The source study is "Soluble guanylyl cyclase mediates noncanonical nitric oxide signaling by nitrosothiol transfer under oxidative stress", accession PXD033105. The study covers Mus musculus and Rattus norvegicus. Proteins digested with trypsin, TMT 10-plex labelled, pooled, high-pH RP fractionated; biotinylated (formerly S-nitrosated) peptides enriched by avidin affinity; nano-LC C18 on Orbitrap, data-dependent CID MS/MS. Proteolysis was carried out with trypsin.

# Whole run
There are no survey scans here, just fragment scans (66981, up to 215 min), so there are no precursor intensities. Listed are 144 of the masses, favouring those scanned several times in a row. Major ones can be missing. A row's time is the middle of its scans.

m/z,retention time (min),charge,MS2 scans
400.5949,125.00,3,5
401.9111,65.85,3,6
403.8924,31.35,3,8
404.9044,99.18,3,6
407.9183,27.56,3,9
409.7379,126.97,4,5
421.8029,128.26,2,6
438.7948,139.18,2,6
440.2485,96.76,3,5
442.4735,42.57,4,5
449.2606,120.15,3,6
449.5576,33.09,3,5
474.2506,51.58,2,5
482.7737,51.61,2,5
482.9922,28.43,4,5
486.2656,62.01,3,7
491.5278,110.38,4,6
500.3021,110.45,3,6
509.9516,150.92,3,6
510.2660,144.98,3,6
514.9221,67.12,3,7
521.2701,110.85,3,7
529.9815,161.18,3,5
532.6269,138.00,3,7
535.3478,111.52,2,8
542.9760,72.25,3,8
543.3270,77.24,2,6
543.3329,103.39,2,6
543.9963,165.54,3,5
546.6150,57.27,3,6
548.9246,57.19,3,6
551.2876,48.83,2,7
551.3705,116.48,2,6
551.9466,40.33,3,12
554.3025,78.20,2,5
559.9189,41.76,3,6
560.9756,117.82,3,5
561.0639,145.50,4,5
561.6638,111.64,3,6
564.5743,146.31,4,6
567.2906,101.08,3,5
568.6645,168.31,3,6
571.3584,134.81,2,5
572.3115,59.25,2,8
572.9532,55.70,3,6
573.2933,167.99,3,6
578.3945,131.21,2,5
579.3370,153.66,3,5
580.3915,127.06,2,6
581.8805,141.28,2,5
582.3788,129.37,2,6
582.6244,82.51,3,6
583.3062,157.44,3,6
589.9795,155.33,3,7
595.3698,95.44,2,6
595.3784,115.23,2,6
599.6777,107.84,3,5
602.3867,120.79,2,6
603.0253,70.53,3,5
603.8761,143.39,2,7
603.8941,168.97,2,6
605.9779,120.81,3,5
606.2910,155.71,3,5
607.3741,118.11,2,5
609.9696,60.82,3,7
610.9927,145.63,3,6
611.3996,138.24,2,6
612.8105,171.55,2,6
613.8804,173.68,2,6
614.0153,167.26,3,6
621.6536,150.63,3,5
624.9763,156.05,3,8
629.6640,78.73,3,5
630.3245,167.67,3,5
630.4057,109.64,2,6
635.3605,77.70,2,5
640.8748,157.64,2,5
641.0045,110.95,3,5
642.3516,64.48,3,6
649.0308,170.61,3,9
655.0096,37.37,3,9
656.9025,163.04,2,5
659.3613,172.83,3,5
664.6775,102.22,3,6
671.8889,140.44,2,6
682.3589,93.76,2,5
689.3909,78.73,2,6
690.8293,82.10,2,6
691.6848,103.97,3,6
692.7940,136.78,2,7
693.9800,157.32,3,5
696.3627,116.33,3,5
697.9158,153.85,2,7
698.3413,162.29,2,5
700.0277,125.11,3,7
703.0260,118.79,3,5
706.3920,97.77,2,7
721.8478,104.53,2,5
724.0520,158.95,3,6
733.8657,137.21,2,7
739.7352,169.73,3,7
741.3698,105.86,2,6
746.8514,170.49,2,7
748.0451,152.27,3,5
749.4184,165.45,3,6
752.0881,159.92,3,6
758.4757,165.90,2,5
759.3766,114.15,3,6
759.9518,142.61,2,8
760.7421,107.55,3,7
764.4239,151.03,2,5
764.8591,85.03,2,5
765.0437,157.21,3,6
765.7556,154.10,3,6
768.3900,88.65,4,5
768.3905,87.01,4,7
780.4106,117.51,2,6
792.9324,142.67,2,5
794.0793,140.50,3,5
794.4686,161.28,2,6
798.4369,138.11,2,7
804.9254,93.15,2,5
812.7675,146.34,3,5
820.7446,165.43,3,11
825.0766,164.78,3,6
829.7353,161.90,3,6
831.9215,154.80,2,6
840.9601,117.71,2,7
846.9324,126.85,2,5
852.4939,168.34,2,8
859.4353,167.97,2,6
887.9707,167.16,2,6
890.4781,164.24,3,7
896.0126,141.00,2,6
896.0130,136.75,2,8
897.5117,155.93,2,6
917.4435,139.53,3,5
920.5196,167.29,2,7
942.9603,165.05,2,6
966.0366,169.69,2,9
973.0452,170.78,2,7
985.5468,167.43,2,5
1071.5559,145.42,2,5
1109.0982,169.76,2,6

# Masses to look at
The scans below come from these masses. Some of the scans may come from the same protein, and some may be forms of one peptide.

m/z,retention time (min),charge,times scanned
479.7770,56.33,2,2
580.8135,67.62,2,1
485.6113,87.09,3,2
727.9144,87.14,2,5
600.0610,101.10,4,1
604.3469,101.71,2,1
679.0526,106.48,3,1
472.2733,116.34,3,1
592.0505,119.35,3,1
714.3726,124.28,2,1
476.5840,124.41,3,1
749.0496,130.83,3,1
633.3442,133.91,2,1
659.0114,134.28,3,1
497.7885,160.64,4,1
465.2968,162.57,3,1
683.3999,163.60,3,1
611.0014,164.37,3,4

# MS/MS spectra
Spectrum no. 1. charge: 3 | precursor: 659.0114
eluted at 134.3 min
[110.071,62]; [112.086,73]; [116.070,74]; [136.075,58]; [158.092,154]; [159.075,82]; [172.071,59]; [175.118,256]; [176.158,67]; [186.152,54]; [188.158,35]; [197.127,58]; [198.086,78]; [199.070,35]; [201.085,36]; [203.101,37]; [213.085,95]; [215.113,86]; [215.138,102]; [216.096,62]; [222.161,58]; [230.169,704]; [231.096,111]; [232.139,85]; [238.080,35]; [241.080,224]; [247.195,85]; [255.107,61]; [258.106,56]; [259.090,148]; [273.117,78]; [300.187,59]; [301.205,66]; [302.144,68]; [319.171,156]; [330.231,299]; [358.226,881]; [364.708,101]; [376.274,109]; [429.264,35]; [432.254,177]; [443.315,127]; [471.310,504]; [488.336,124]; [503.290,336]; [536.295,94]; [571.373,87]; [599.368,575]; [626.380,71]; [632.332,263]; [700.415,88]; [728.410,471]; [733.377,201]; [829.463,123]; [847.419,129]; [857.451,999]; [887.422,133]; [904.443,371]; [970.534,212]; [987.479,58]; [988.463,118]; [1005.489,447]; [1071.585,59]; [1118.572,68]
Sequence: [TMT6plex]-QIQEEITGNTEALSGR (confident)
Source protein: Alpha-parvin (Parva, Q9HB97, Rattus norvegicus)
Fragment assignments: immonium R-NH3 (112.086); y1-NH3 (158.092); internal TG (159.075); internal GN (172.071); y1 (175.118); internal IT-H2O (197.127); internal NT-H2O (198.086); internal EA (201.085); internal TE-CO (203.101); internal TE-H2O (213.085); y2-NH3 (215.113); internal IT (215.138); internal NT (216.096); cleaved tag (230.169); internal TE (231.096); y2 (232.139); internal EE-H2O (241.080); internal TGN-H2O (255.107); internal QE (258.106); internal EE (259.090); internal TGN (273.117); y3-NH3 (302.144); y3 (319.171); a1 (330.231); b1 (358.226); y4 (432.254); a2 (443.315); b2 (471.310); y5 (503.290); a3 (571.373); b3 (599.368); y6 (632.332); a4 (700.415); b4 (728.410); y7 (733.377); y8 (847.419); b5 (857.451); y9-NH3 (887.422); y9 (904.443); b6 (970.534); y10-H2O (987.479); y10-NH3 (988.463); y10 (1005.489); b7 (1071.585); y11 (1118.572)

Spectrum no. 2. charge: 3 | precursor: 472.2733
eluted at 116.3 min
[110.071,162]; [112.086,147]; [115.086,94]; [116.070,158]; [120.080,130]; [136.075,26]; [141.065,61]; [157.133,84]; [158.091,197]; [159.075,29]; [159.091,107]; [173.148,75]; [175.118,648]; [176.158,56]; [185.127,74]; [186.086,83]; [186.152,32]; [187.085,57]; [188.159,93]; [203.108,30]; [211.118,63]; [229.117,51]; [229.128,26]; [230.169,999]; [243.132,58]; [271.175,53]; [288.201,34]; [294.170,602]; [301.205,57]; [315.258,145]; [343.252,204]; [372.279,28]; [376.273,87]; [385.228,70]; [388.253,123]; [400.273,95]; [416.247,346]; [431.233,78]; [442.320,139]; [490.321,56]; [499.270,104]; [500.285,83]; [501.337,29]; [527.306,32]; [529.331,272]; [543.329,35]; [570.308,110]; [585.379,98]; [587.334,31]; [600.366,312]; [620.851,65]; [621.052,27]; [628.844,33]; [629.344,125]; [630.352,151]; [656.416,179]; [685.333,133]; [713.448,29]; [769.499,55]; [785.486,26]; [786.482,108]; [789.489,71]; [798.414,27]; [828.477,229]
Sequence: [TMT6plex]-WLAIDANARR (confident)
Source protein: Importin subunit beta-1 (Kpnb1, P70168, Mus musculus)
Fragment assignments: immonium R-NH3 (112.086); internal LA-CO (157.133); y1-NH3 (158.091); immonium W (159.091); y1 (175.118); internal LA (185.127); internal AN (186.086); internal ID (229.117); cleaved tag (230.169); y5^2 (294.170); y3-NH3 (385.228); a1 (388.253); b1 (416.247); y4-NH3 (499.270); y9^2 (500.285); a2 (501.337); b2 (529.331); y5-NH3 (570.308); y5 (587.334); b3 (600.366); b9^2 (620.851); y6-NH3 (685.333); b4 (713.448); y7-NH3 (798.414); b5 (828.477)

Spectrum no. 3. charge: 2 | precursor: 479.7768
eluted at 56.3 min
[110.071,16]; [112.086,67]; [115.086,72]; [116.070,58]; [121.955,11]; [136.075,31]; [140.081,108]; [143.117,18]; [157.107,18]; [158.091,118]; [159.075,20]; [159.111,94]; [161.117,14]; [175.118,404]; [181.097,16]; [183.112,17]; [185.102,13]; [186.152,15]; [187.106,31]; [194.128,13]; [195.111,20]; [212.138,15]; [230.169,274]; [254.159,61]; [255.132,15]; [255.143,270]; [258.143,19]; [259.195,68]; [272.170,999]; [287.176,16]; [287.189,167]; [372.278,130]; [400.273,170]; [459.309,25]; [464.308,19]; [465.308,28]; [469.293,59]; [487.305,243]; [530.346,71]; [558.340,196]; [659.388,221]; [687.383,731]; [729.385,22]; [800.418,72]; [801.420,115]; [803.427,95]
Sequence: [TMT6plex]-GLSAEPR (confident)
Source protein: Importin subunit beta-1 (Kpnb1, P70168, Mus musculus)
Fragment assignments: immonium R-NH3 (112.086); y1-H2O (157.107); y1-NH3 (158.091); internal SA (159.075); y1 (175.118); cleaved tag (230.169); y2-H2O (254.159); y2-NH3 (255.143); a1 (259.195); y2 (272.170); b1 (287.189); a2 (372.278); b2 (400.273); a3 (459.309); b3-H2O (469.293); b3 (487.305); a4 (530.346); b4 (558.340); a5 (659.388); b5 (687.383)

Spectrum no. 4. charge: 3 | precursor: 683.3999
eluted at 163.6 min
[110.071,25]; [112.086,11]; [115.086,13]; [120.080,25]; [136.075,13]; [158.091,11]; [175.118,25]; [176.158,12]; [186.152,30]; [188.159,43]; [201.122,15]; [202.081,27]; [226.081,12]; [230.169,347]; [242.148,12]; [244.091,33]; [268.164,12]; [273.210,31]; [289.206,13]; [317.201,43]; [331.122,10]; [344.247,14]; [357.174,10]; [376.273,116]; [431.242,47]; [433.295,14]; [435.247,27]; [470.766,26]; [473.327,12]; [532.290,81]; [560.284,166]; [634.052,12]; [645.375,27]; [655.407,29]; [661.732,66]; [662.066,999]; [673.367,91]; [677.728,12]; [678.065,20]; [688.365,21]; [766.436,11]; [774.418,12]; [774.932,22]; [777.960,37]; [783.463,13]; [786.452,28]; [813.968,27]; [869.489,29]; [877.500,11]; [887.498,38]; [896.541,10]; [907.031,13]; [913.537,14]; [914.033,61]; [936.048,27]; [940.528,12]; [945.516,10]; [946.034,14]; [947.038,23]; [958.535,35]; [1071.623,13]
Sequence: [TMT6plex]-SNEILTAIIQGM[Oxidation]RK[TMT6plex] (confident)
Source protein: Importin subunit beta-1 (Kpnb1, P70168, Mus musculus)
Fragment assignments: immonium R-NH3 (112.086); cleaved tag (230.169); a1 (289.206); b1 (317.201); internal NEI (357.174); y1 (376.273); b2 (431.242); a3 (532.290); b3 (560.284); a4 (645.375); p-CH4SO^3 (662.066); b4 (673.367); p-NH3^3 (677.728); p-NH3^3+i (678.065); b5 (786.452); b6-H2O (869.489); b6 (887.498); b7-H2O (940.528); b7 (958.535); b8 (1071.623)

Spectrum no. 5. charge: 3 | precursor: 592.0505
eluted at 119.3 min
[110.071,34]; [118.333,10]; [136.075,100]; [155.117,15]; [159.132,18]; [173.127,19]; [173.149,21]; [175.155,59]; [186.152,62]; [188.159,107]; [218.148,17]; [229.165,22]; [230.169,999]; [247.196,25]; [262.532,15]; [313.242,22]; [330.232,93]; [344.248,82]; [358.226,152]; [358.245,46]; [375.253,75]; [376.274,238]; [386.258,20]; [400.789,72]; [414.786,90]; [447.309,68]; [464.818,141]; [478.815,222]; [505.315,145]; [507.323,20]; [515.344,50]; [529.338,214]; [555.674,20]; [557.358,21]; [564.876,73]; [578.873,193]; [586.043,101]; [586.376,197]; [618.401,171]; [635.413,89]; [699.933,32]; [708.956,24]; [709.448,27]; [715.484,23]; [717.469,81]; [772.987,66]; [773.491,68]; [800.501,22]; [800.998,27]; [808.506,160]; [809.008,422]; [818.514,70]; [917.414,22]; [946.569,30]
Sequence: [TMT6plex]-QK[TMT6plex]LQTVLEK[TMT6plex] (confident)
Source protein: Alpha-parvin (Parva, Q9HB97, Rattus norvegicus)
Fragment assignments: cleaved tag (230.169); a1 (330.232); b1 (358.226); b2^2 (358.245); y1 (376.274); b3^2 (414.786); b4^2 (478.815); y2 (505.315); b5^2 (529.338); b6^2 (578.873); p-H2O^3 (586.043); p-NH3^3 (586.376); y3 (618.401); b7^2 (635.413); b8^2 (699.933); y8^2 (708.956); b2 (715.484); y4 (717.469); y5-H2O (800.501); y5 (818.514); y6 (946.569)

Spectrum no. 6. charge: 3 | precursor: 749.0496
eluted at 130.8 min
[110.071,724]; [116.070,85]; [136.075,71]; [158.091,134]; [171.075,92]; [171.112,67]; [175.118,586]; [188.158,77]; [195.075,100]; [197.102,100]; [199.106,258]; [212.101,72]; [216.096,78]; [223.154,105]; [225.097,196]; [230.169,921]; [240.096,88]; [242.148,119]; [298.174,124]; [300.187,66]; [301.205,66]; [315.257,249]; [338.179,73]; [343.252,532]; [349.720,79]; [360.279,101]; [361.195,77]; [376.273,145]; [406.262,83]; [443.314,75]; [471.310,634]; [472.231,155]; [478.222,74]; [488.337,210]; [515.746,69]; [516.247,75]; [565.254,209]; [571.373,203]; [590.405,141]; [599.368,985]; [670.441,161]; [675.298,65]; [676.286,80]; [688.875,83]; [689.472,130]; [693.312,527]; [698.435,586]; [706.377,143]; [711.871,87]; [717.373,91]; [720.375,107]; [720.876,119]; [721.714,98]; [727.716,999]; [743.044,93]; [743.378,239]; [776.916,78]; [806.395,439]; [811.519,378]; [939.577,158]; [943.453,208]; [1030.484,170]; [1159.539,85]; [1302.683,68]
Sequence: [TMT6plex]-LQQVLQM[Oxidation]ESHIQSTSDR (confident)
Source protein: Importin subunit beta-1 (Kpnb1, P70168, Mus musculus)
Fragment assignments: immonium H (110.071); y1-NH3 (158.091); y1 (175.118); internal SH-CO (197.102); internal QS (216.096); internal SH (225.097); cleaved tag (230.169); internal LQ (242.148); a1 (315.257); internal SHI (338.179); b1 (343.252); a2 (443.314); b2 (471.310); y8^2 (472.231); y4 (478.222); y9^2 (515.746); y9^2+i (516.247); y5 (565.254); a3 (571.373); b3 (599.368); a4 (670.441); y6-H2O (675.298); y6-NH3 (676.286); y6 (693.312); b4 (698.435); b10^2 (720.375); b10^2+i (720.876); p-CH4SO^3 (727.716); p-H2O^3 (743.044); p-NH3^3 (743.378); b11^2 (776.916); y7 (806.395); b5 (811.519); b6 (939.577); y8 (943.453); y9 (1030.484); b9 (1302.683)

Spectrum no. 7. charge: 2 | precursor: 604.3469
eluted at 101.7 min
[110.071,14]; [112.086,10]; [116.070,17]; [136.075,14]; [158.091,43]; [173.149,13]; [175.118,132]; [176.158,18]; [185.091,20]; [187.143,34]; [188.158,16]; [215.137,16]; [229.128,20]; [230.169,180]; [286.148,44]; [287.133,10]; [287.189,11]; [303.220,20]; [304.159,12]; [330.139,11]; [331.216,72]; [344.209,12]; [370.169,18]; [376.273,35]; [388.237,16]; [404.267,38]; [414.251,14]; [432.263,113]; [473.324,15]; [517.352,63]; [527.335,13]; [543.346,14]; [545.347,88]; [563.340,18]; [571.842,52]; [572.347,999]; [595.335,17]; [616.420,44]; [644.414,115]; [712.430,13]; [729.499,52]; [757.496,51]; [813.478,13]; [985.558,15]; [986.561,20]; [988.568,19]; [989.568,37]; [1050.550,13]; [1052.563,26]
Sequence: [TMT6plex]-TTLVIM[Oxidation]ER (confident)
Source protein: Importin subunit beta-1 (Kpnb1, P70168, Mus musculus)
Fragment assignments: immonium R-NH3 (112.086); y1-NH3 (158.091); y1 (175.118); cleaved tag (230.169); y2-H2O (286.148); y2-NH3 (287.133); a1 (303.220); y2 (304.159); b1 (331.216); a2 (404.267); b2-H2O (414.251); b2 (432.263); a3 (517.352); b3-H2O (527.335); b3 (545.347); p-CH4SO^2 (572.347); p-H2O^2 (595.335); a4 (616.420); b4 (644.414); y6-CH4SO (712.430); a5 (729.499); b5 (757.496); y7-CH4SO (813.478)

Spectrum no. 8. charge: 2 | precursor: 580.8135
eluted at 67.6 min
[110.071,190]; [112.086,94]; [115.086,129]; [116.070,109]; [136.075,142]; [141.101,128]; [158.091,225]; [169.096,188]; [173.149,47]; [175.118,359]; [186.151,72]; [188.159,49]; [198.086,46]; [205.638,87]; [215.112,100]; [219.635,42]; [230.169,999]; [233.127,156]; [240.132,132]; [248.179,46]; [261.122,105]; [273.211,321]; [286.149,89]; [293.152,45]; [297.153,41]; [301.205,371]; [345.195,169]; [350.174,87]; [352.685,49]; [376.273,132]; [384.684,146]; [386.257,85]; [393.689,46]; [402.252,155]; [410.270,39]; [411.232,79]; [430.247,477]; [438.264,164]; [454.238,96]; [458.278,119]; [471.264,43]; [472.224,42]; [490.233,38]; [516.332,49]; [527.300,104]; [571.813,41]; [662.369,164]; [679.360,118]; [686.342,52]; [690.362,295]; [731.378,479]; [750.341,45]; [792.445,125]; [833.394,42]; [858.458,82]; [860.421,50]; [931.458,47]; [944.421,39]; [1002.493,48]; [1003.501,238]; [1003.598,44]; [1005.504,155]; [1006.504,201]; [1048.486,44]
Sequence: [TMT6plex]-AEPYPAAGR (confident)
Source protein: Nuclear receptor subfamily 2 group F member 6 (Nr2f6, O09017, Rattus norvegicus)
Fragment assignments: immonium R-NH3 (112.086); immonium Y (136.075); y1-NH3 (158.091); y1 (175.118); y2-NH3 (215.112); cleaved tag (230.169); internal PAA (240.132); a1 (273.211); y3-NH3 (286.149); internal PAAG (297.153); b1 (301.205); a2 (402.252); b2 (430.247); y5-NH3 (454.238); y5 (471.264); b3 (527.300); p-H2O^2 (571.813); a4 (662.369); b4 (690.362); y7 (731.378); b6 (858.458); y8 (860.421)

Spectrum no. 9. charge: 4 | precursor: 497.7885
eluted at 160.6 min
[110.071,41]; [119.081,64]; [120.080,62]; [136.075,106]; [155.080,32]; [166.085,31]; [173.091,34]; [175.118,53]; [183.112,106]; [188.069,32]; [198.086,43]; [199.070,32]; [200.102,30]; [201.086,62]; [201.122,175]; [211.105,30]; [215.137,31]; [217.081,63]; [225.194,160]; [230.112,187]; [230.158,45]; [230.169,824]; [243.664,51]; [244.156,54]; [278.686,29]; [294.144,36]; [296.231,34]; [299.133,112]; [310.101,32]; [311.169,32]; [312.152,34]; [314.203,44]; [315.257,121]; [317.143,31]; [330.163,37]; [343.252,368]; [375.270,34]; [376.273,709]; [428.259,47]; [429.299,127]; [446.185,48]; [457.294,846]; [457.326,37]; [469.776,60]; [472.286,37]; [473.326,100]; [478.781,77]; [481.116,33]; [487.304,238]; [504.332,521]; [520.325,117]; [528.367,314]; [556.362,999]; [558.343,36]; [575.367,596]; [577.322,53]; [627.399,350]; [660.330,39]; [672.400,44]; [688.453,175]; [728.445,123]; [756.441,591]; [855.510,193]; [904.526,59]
Sequence: [TMT6plex]-LNVAEVTQSEIAQK[TMT6plex] (confident)
Source protein: Alpha-parvin (Parva, Q9HB97, Rattus norvegicus)
Fragment assignments: internal AE-CO (173.091); internal VT-H2O (183.112); internal SE-H2O (199.070); internal AQ (200.102); internal AE (201.086); internal VT (201.122); internal SE (217.081); internal TQ (230.112); cleaved tag (230.169); y2-NH3^2 (244.156); internal TQS-H2O (299.133); internal EVT-H2O (312.152); a1 (315.257); internal TQS (317.143); internal EVT (330.163); b1 (343.252); y1 (376.273); a2 (429.299); internal TQSE (446.185); b2 (457.294); y2-NH3 (487.304); y2 (504.332); a3 (528.367); b3 (556.362); y3-NH3 (558.343); y3 (575.367); b4 (627.399); y4 (688.453); a5 (728.445); b5 (756.441); b6 (855.510); y6 (904.526)

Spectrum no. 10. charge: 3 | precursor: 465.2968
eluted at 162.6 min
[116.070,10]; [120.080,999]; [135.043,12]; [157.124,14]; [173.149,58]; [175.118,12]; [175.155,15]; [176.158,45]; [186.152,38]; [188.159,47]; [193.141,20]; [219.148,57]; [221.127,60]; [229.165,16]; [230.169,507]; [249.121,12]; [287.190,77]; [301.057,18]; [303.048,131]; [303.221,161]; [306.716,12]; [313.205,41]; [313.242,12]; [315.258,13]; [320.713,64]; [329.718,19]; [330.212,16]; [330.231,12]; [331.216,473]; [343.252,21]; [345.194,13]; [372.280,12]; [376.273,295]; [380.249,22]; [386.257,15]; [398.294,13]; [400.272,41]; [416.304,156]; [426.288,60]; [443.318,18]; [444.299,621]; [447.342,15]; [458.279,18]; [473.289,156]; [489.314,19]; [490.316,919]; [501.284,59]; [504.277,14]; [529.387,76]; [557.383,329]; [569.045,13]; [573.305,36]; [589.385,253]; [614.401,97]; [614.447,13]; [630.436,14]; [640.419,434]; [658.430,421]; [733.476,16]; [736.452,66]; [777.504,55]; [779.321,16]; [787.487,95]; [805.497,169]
Sequence: [TMT6plex]-TLITFVNK[TMT6plex] (confident)
Source protein: Alpha-parvin (Parva, Q9HB97, Rattus norvegicus)
Fragment assignments: immonium F (120.080); internal TF-CO (221.127); cleaved tag (230.169); internal TF (249.121); a1 (303.221); b1 (331.216); y1 (376.273); a2 (416.304); b2-H2O (426.288); b2 (444.299); y2-NH3 (473.289); y2 (490.316); a3 (529.387); b3 (557.383); y3 (589.385); a4 (630.436); b4-H2O (640.419); b4 (658.430); y4 (736.452); a5 (777.504); b5-H2O (787.487); b5 (805.497)

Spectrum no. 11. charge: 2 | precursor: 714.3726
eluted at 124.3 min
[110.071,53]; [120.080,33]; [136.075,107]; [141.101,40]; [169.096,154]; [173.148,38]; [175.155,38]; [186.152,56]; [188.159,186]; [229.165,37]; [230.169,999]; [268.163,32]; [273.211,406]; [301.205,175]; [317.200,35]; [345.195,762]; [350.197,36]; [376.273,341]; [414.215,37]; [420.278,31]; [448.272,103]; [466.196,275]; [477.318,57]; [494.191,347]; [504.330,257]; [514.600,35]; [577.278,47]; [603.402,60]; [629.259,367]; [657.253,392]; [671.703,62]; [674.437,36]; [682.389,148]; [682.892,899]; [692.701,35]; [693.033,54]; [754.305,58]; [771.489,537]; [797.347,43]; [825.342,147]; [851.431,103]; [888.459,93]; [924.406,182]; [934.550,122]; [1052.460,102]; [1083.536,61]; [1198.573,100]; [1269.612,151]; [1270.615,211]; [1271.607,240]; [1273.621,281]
Sequence: [TMT6plex]-DC[Methylthio]YPAVQK[TMT6plex] (confident)
Source protein: Importin subunit beta-1 (Kpnb1, P70168, Mus musculus)
Fragment assignments: immonium Y (136.075); internal PA-CO (141.101); internal PA (169.096); cleaved tag (230.169); internal PAV (268.163); a1 (317.200); b1 (345.195); y1 (376.273); a2 (466.196); b2 (494.191); y2 (504.330); y3 (603.402); a3 (629.259); b3 (657.253); y4 (674.437); b4 (754.305); y5 (771.489); a5 (797.347); b5 (825.342); b6 (924.406); y6 (934.550); b7 (1052.460); y7 (1083.536)

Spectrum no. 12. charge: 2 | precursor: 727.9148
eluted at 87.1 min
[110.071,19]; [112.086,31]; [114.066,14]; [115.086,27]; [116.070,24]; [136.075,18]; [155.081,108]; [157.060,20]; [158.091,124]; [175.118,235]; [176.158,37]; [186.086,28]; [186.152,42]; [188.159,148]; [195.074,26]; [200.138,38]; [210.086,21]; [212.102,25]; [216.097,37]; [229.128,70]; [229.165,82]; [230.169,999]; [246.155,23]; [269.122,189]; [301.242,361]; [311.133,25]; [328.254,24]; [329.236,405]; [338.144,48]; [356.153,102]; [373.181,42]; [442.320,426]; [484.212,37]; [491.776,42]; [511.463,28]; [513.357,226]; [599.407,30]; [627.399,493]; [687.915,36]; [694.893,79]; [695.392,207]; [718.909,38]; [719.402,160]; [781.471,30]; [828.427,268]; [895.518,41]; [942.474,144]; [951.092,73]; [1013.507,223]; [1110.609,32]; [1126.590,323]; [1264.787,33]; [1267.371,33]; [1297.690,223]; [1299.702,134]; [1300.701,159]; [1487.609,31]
Sequence: [TMT6plex]-VLANPGNSQVAR (confident)
Source protein: Importin subunit beta-1 (Kpnb1, P70168, Mus musculus)
Fragment assignments: immonium R-NH3 (112.086); internal PG (155.081); y1-NH3 (158.091); y1 (175.118); internal AN (186.086); internal NP (212.102); internal SQ (216.097); y2-NH3 (229.128); cleaved tag (230.169); y2 (246.155); internal NPG (269.122); a1 (301.242); b1 (329.236); internal PGNS (356.153); b2 (442.320); internal PGNSQ (484.212); b3 (513.357); a4 (599.407); b4 (627.399); p-H2O^2 (718.909); p-NH3^2 (719.402); b6 (781.471); y8 (828.427); b7 (895.518); y9 (942.474); y10 (1013.507); b9 (1110.609); y11 (1126.590)

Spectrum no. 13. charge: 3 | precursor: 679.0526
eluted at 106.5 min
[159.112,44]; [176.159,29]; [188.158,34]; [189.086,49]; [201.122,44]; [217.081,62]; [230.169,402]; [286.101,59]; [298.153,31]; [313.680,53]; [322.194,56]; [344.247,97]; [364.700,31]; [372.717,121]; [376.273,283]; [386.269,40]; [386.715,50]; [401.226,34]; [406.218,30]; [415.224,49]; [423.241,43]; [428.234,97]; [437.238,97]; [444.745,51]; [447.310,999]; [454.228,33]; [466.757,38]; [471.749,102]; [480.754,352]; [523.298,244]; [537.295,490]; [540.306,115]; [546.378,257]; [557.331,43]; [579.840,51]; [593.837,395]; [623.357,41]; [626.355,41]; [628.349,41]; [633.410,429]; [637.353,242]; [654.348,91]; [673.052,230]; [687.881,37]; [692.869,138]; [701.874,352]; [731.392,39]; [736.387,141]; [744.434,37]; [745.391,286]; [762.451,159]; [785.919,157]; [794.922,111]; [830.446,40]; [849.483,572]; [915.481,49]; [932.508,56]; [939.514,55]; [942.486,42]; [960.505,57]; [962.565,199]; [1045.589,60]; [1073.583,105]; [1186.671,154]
Sequence: [TMT6plex]-AAAEGLMSLLREMGK[TMT6plex] (fairly confident)
Source protein: Cell division cycle protein 27 homolog (Cdc27, A2A6Q5, Mus musculus)
Fragment assignments: cleaved tag (230.169); a2 (344.247); y1 (376.273); p-H2O^3 (673.052); b14^2 (830.446); y5 (849.483); a8 (932.508); b8-H2O (942.486); b8 (960.505); y6 (962.565); a9 (1045.589); b9 (1073.583); b10 (1186.671)

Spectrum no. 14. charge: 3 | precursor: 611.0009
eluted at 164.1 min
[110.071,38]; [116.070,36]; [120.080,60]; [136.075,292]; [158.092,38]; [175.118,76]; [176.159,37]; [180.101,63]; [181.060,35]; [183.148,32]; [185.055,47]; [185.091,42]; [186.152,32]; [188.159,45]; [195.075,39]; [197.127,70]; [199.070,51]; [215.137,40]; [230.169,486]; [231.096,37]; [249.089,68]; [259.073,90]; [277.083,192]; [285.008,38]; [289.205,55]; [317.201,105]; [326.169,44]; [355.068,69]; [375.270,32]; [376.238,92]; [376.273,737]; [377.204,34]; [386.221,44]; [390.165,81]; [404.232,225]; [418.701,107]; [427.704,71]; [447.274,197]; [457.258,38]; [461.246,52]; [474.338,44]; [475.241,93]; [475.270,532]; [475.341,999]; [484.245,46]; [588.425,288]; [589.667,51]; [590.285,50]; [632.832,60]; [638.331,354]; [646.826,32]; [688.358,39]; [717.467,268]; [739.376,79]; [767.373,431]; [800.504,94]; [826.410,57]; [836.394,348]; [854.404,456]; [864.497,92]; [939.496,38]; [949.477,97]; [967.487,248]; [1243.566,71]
Sequence: [TMT6plex]-SSAYESLM[Oxidation]EIVK[TMT6plex] (confident)
Source protein: Importin subunit beta-1 (Kpnb1, P70168, Mus musculus)
Fragment assignments: immonium Y (136.075); cleaved tag (230.169); internal M[Oxidation]E-CO (249.089); internal M[Oxidation]E-H2O (259.073); internal M[Oxidation]E (277.083); a1 (289.205); b1 (317.201); a2 (376.238); y1 (376.273); b2-H2O (386.221); internal LM[Oxidation]E (390.165); b2 (404.232); a3 (447.274); b3-H2O (457.258); b3 (475.270); y2 (475.341); y3 (588.425); p-CH4SO^3 (589.667); b4 (638.331); y4 (717.467); a5 (739.376); b5 (767.373); y5-CH4SO (800.504); a6 (826.410); b6-H2O (836.394); b6 (854.404); y5 (864.497); a7 (939.496); b7-H2O (949.477); b7 (967.487); b9 (1243.566)

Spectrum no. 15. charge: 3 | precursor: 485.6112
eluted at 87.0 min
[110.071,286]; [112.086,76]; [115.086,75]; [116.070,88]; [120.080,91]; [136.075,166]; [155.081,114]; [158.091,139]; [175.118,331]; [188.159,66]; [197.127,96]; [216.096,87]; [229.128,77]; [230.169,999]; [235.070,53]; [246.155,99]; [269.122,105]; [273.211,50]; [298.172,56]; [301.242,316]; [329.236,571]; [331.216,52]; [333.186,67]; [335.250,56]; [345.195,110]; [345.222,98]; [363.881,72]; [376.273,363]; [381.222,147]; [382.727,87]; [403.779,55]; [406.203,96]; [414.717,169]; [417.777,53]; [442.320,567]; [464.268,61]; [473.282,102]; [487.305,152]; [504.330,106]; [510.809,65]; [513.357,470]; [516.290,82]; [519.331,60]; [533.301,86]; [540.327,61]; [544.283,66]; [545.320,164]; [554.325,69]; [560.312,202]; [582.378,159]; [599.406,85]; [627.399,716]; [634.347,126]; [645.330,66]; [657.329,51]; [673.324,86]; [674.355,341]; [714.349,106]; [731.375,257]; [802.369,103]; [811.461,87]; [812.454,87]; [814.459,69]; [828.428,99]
The same neutral mass as scan 12, in a different charge state and at about the same time. Shared peaks include that scan's b1, b2, b3, b4, y1, y2 and y8.
Sequence: [TMT6plex]-VLANPGNSQVAR (confident)
Source protein: Importin subunit beta-1 (Kpnb1, P70168, Mus musculus)
Fragment assignments: immonium R-NH3 (112.086); internal PG (155.081); y1-NH3 (158.091); y1 (175.118); internal SQ (216.096); y2-NH3 (229.128); cleaved tag (230.169); y2 (246.155); internal NPG (269.122); a1 (301.242); b1 (329.236); y3 (345.222); y8-NH3^2 (406.203); y8^2 (414.717); b2 (442.320); y4 (473.282); b3 (513.357); y5 (560.312); a4 (599.406); b4 (627.399); y6-NH3 (657.329); y6 (674.355); y7-NH3 (714.349); y7 (731.375); y8 (828.428)

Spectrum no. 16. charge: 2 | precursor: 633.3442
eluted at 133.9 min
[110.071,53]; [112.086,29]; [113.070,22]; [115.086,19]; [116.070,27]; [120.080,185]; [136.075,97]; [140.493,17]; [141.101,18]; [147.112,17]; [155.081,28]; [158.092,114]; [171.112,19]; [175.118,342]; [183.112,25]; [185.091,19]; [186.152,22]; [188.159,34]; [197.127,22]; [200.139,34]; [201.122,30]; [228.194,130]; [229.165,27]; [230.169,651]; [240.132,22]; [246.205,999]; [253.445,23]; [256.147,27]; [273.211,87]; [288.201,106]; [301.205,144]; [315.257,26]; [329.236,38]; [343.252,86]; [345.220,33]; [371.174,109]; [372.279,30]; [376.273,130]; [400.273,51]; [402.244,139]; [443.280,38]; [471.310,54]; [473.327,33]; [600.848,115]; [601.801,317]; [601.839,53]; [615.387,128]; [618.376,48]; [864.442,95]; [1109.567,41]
Sequence: [TMT6plex]-AVAFMDQVR (confident)
Source protein: Nuclear receptor subfamily 2 group F member 6 (Nr2f6, O09017, Rattus norvegicus)
Fragment assignments: immonium R-NH3 (112.086); immonium F (120.080); y1-NH3 (158.092); y1 (175.118); cleaved tag (230.169); a1 (273.211); b1 (301.205); a2 (372.279); b2 (400.273); y3 (402.244); b3 (471.310); b4 (618.376); b6 (864.442)

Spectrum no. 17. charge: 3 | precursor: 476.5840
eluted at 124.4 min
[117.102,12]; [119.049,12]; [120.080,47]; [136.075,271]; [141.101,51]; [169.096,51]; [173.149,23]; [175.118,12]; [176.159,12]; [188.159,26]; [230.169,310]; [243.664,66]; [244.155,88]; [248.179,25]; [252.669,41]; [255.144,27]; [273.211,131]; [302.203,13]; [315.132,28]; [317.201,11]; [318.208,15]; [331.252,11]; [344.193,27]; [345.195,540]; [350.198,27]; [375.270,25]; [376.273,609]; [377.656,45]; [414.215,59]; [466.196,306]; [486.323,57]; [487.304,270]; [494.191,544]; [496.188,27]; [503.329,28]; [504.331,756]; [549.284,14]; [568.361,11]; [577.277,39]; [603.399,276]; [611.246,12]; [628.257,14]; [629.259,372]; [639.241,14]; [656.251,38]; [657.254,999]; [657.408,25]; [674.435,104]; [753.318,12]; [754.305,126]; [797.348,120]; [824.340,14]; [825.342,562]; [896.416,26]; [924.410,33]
The same neutral mass as scan 11, at another charge and at about the same time. The peaks in common include that scan's b3, b4, b5, b6, y1, y2, y3 and y4.
Sequence: [TMT6plex]-DC[Methylthio]YPAVQK[TMT6plex] (confident)
Source protein: Importin subunit beta-1 (Kpnb1, P70168, Mus musculus)
Fragment assignments: immonium Y (136.075); internal PA-CO (141.101); internal PA (169.096); cleaved tag (230.169); y2-NH3^2 (244.155); y2^2 (252.669); y3^2 (302.203); a1 (317.201); b1 (345.195); y1 (376.273); a2 (466.196); y2-H2O (486.323); y2-NH3 (487.304); b2 (494.191); y2 (504.331); y3 (603.399); a3 (629.259); b3-H2O (639.241); b3 (657.254); y4-NH3 (657.408); y4 (674.435); b4 (754.305); a5 (797.348); b5 (825.342); a6 (896.416); b6 (924.410)

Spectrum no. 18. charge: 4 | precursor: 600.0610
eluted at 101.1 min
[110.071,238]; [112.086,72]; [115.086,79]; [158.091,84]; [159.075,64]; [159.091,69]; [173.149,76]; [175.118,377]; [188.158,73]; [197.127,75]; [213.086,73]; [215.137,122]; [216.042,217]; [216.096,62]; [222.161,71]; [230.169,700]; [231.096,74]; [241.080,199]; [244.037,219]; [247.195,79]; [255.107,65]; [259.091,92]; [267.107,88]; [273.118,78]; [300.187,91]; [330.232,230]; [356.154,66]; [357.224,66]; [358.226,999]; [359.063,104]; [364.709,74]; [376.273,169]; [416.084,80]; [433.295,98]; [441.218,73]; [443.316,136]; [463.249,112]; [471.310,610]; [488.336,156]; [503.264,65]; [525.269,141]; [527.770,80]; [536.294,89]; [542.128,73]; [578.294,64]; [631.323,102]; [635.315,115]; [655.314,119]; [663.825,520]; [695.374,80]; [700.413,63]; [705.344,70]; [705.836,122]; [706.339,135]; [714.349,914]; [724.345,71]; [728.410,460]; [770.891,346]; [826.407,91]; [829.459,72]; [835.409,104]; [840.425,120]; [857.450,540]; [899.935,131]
Relative to scan 1, this peptide measures about 422.20 Da heavier. Shared peaks include that scan's b1, b2, b4, b5 and y1.
Sequence: [TMT6plex]-QIQEEITGNTEALSGRHER (confident)
Source protein: Alpha-parvin (Parva, Q9HB97, Rattus norvegicus)
Fragment assignments: immonium H (110.071); immonium R-NH3 (112.086); y1-NH3 (158.091); internal TG (159.075); y1 (175.118); internal IT-H2O (197.127); internal TE-H2O (213.086); internal IT (215.137); internal NT (216.096); cleaved tag (230.169); internal TE (231.096); internal EE-H2O (241.080); internal TGN-H2O (255.107); internal EE (259.091); internal HE (267.107); internal TGN (273.118); a1 (330.232); b1 (358.226); y3 (441.218); a2 (443.316); y8^2 (463.249); b2 (471.310); y9^2 (527.770); y10^2 (578.294); y11^2 (635.315); y12-NH3^2 (655.314); y12^2 (663.825); a4 (700.413); y13-H2O^2 (705.344); y13-NH3^2 (705.836); y13-NH3^2+i (706.339); y13^2 (714.349); y6-NH3 (724.345); b4 (728.410); y14^2 (770.891); y15-H2O^2 (826.407); a5 (829.459); y15^2 (835.409); b5-NH3 (840.425); b5 (857.450); y16^2 (899.935)

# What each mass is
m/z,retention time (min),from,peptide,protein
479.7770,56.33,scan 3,[TMT6plex]-GLSAEPR,Kpnb1
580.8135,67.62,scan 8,[TMT6plex]-AEPYPAAGR,Nr2f6
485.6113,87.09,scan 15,[TMT6plex]-VLANPGNSQVAR,Kpnb1
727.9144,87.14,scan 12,[TMT6plex]-VLANPGNSQVAR,Kpnb1
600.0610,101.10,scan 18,[TMT6plex]-QIQEEITGNTEALSGRHER,Parva
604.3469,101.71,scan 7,[TMT6plex]-TTLVIM[Oxidation]ER,Kpnb1
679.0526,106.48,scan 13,[TMT6plex]-AAAEGLMSLLREMGK[TMT6plex],Cdc27
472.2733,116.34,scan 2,[TMT6plex]-WLAIDANARR,Kpnb1
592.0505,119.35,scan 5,[TMT6plex]-QK[TMT6plex]LQTVLEK[TMT6plex],Parva
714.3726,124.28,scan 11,[TMT6plex]-DC[Methylthio]YPAVQK[TMT6plex],Kpnb1
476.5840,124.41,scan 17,[TMT6plex]-DC[Methylthio]YPAVQK[TMT6plex],Kpnb1
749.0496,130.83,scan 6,[TMT6plex]-LQQVLQM[Oxidation]ESHIQSTSDR,Kpnb1
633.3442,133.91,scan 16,[TMT6plex]-AVAFMDQVR,Nr2f6
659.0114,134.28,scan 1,[TMT6plex]-QIQEEITGNTEALSGR,Parva
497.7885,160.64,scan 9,[TMT6plex]-LNVAEVTQSEIAQK[TMT6plex],Parva
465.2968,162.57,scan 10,[TMT6plex]-TLITFVNK[TMT6plex],Parva
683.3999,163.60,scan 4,[TMT6plex]-SNEILTAIIQGM[Oxidation]RK[TMT6plex],Kpnb1
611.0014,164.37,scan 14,[TMT6plex]-SSAYESLM[Oxidation]EIVK[TMT6plex],Kpnb1

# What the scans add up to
- Scans 1, 5, 9, 10 and 18: 5 peptides of Alpha-parvin (Parva, Q9HB97, Rattus norvegicus). These scans cover residues 141-163, 229-247 and 267-274 of its 372 residues.
- Scans 2, 3, 4, 6, 7, 11, 12, 14, 15 and 17: 8 peptides of Importin subunit beta-1 (Kpnb1, P70168, Mus musculus). These scans cover residues 43-54, 80-89, 170-183, 459-465, 526-537 and 542-574 of its 876 residues.
- Scans 8 and 16: 2 peptides of Nuclear receptor subfamily 2 group F member 6 (Nr2f6, O09017, Rattus norvegicus). These scans cover residues 168-176 and 262-270 of its 390 residues.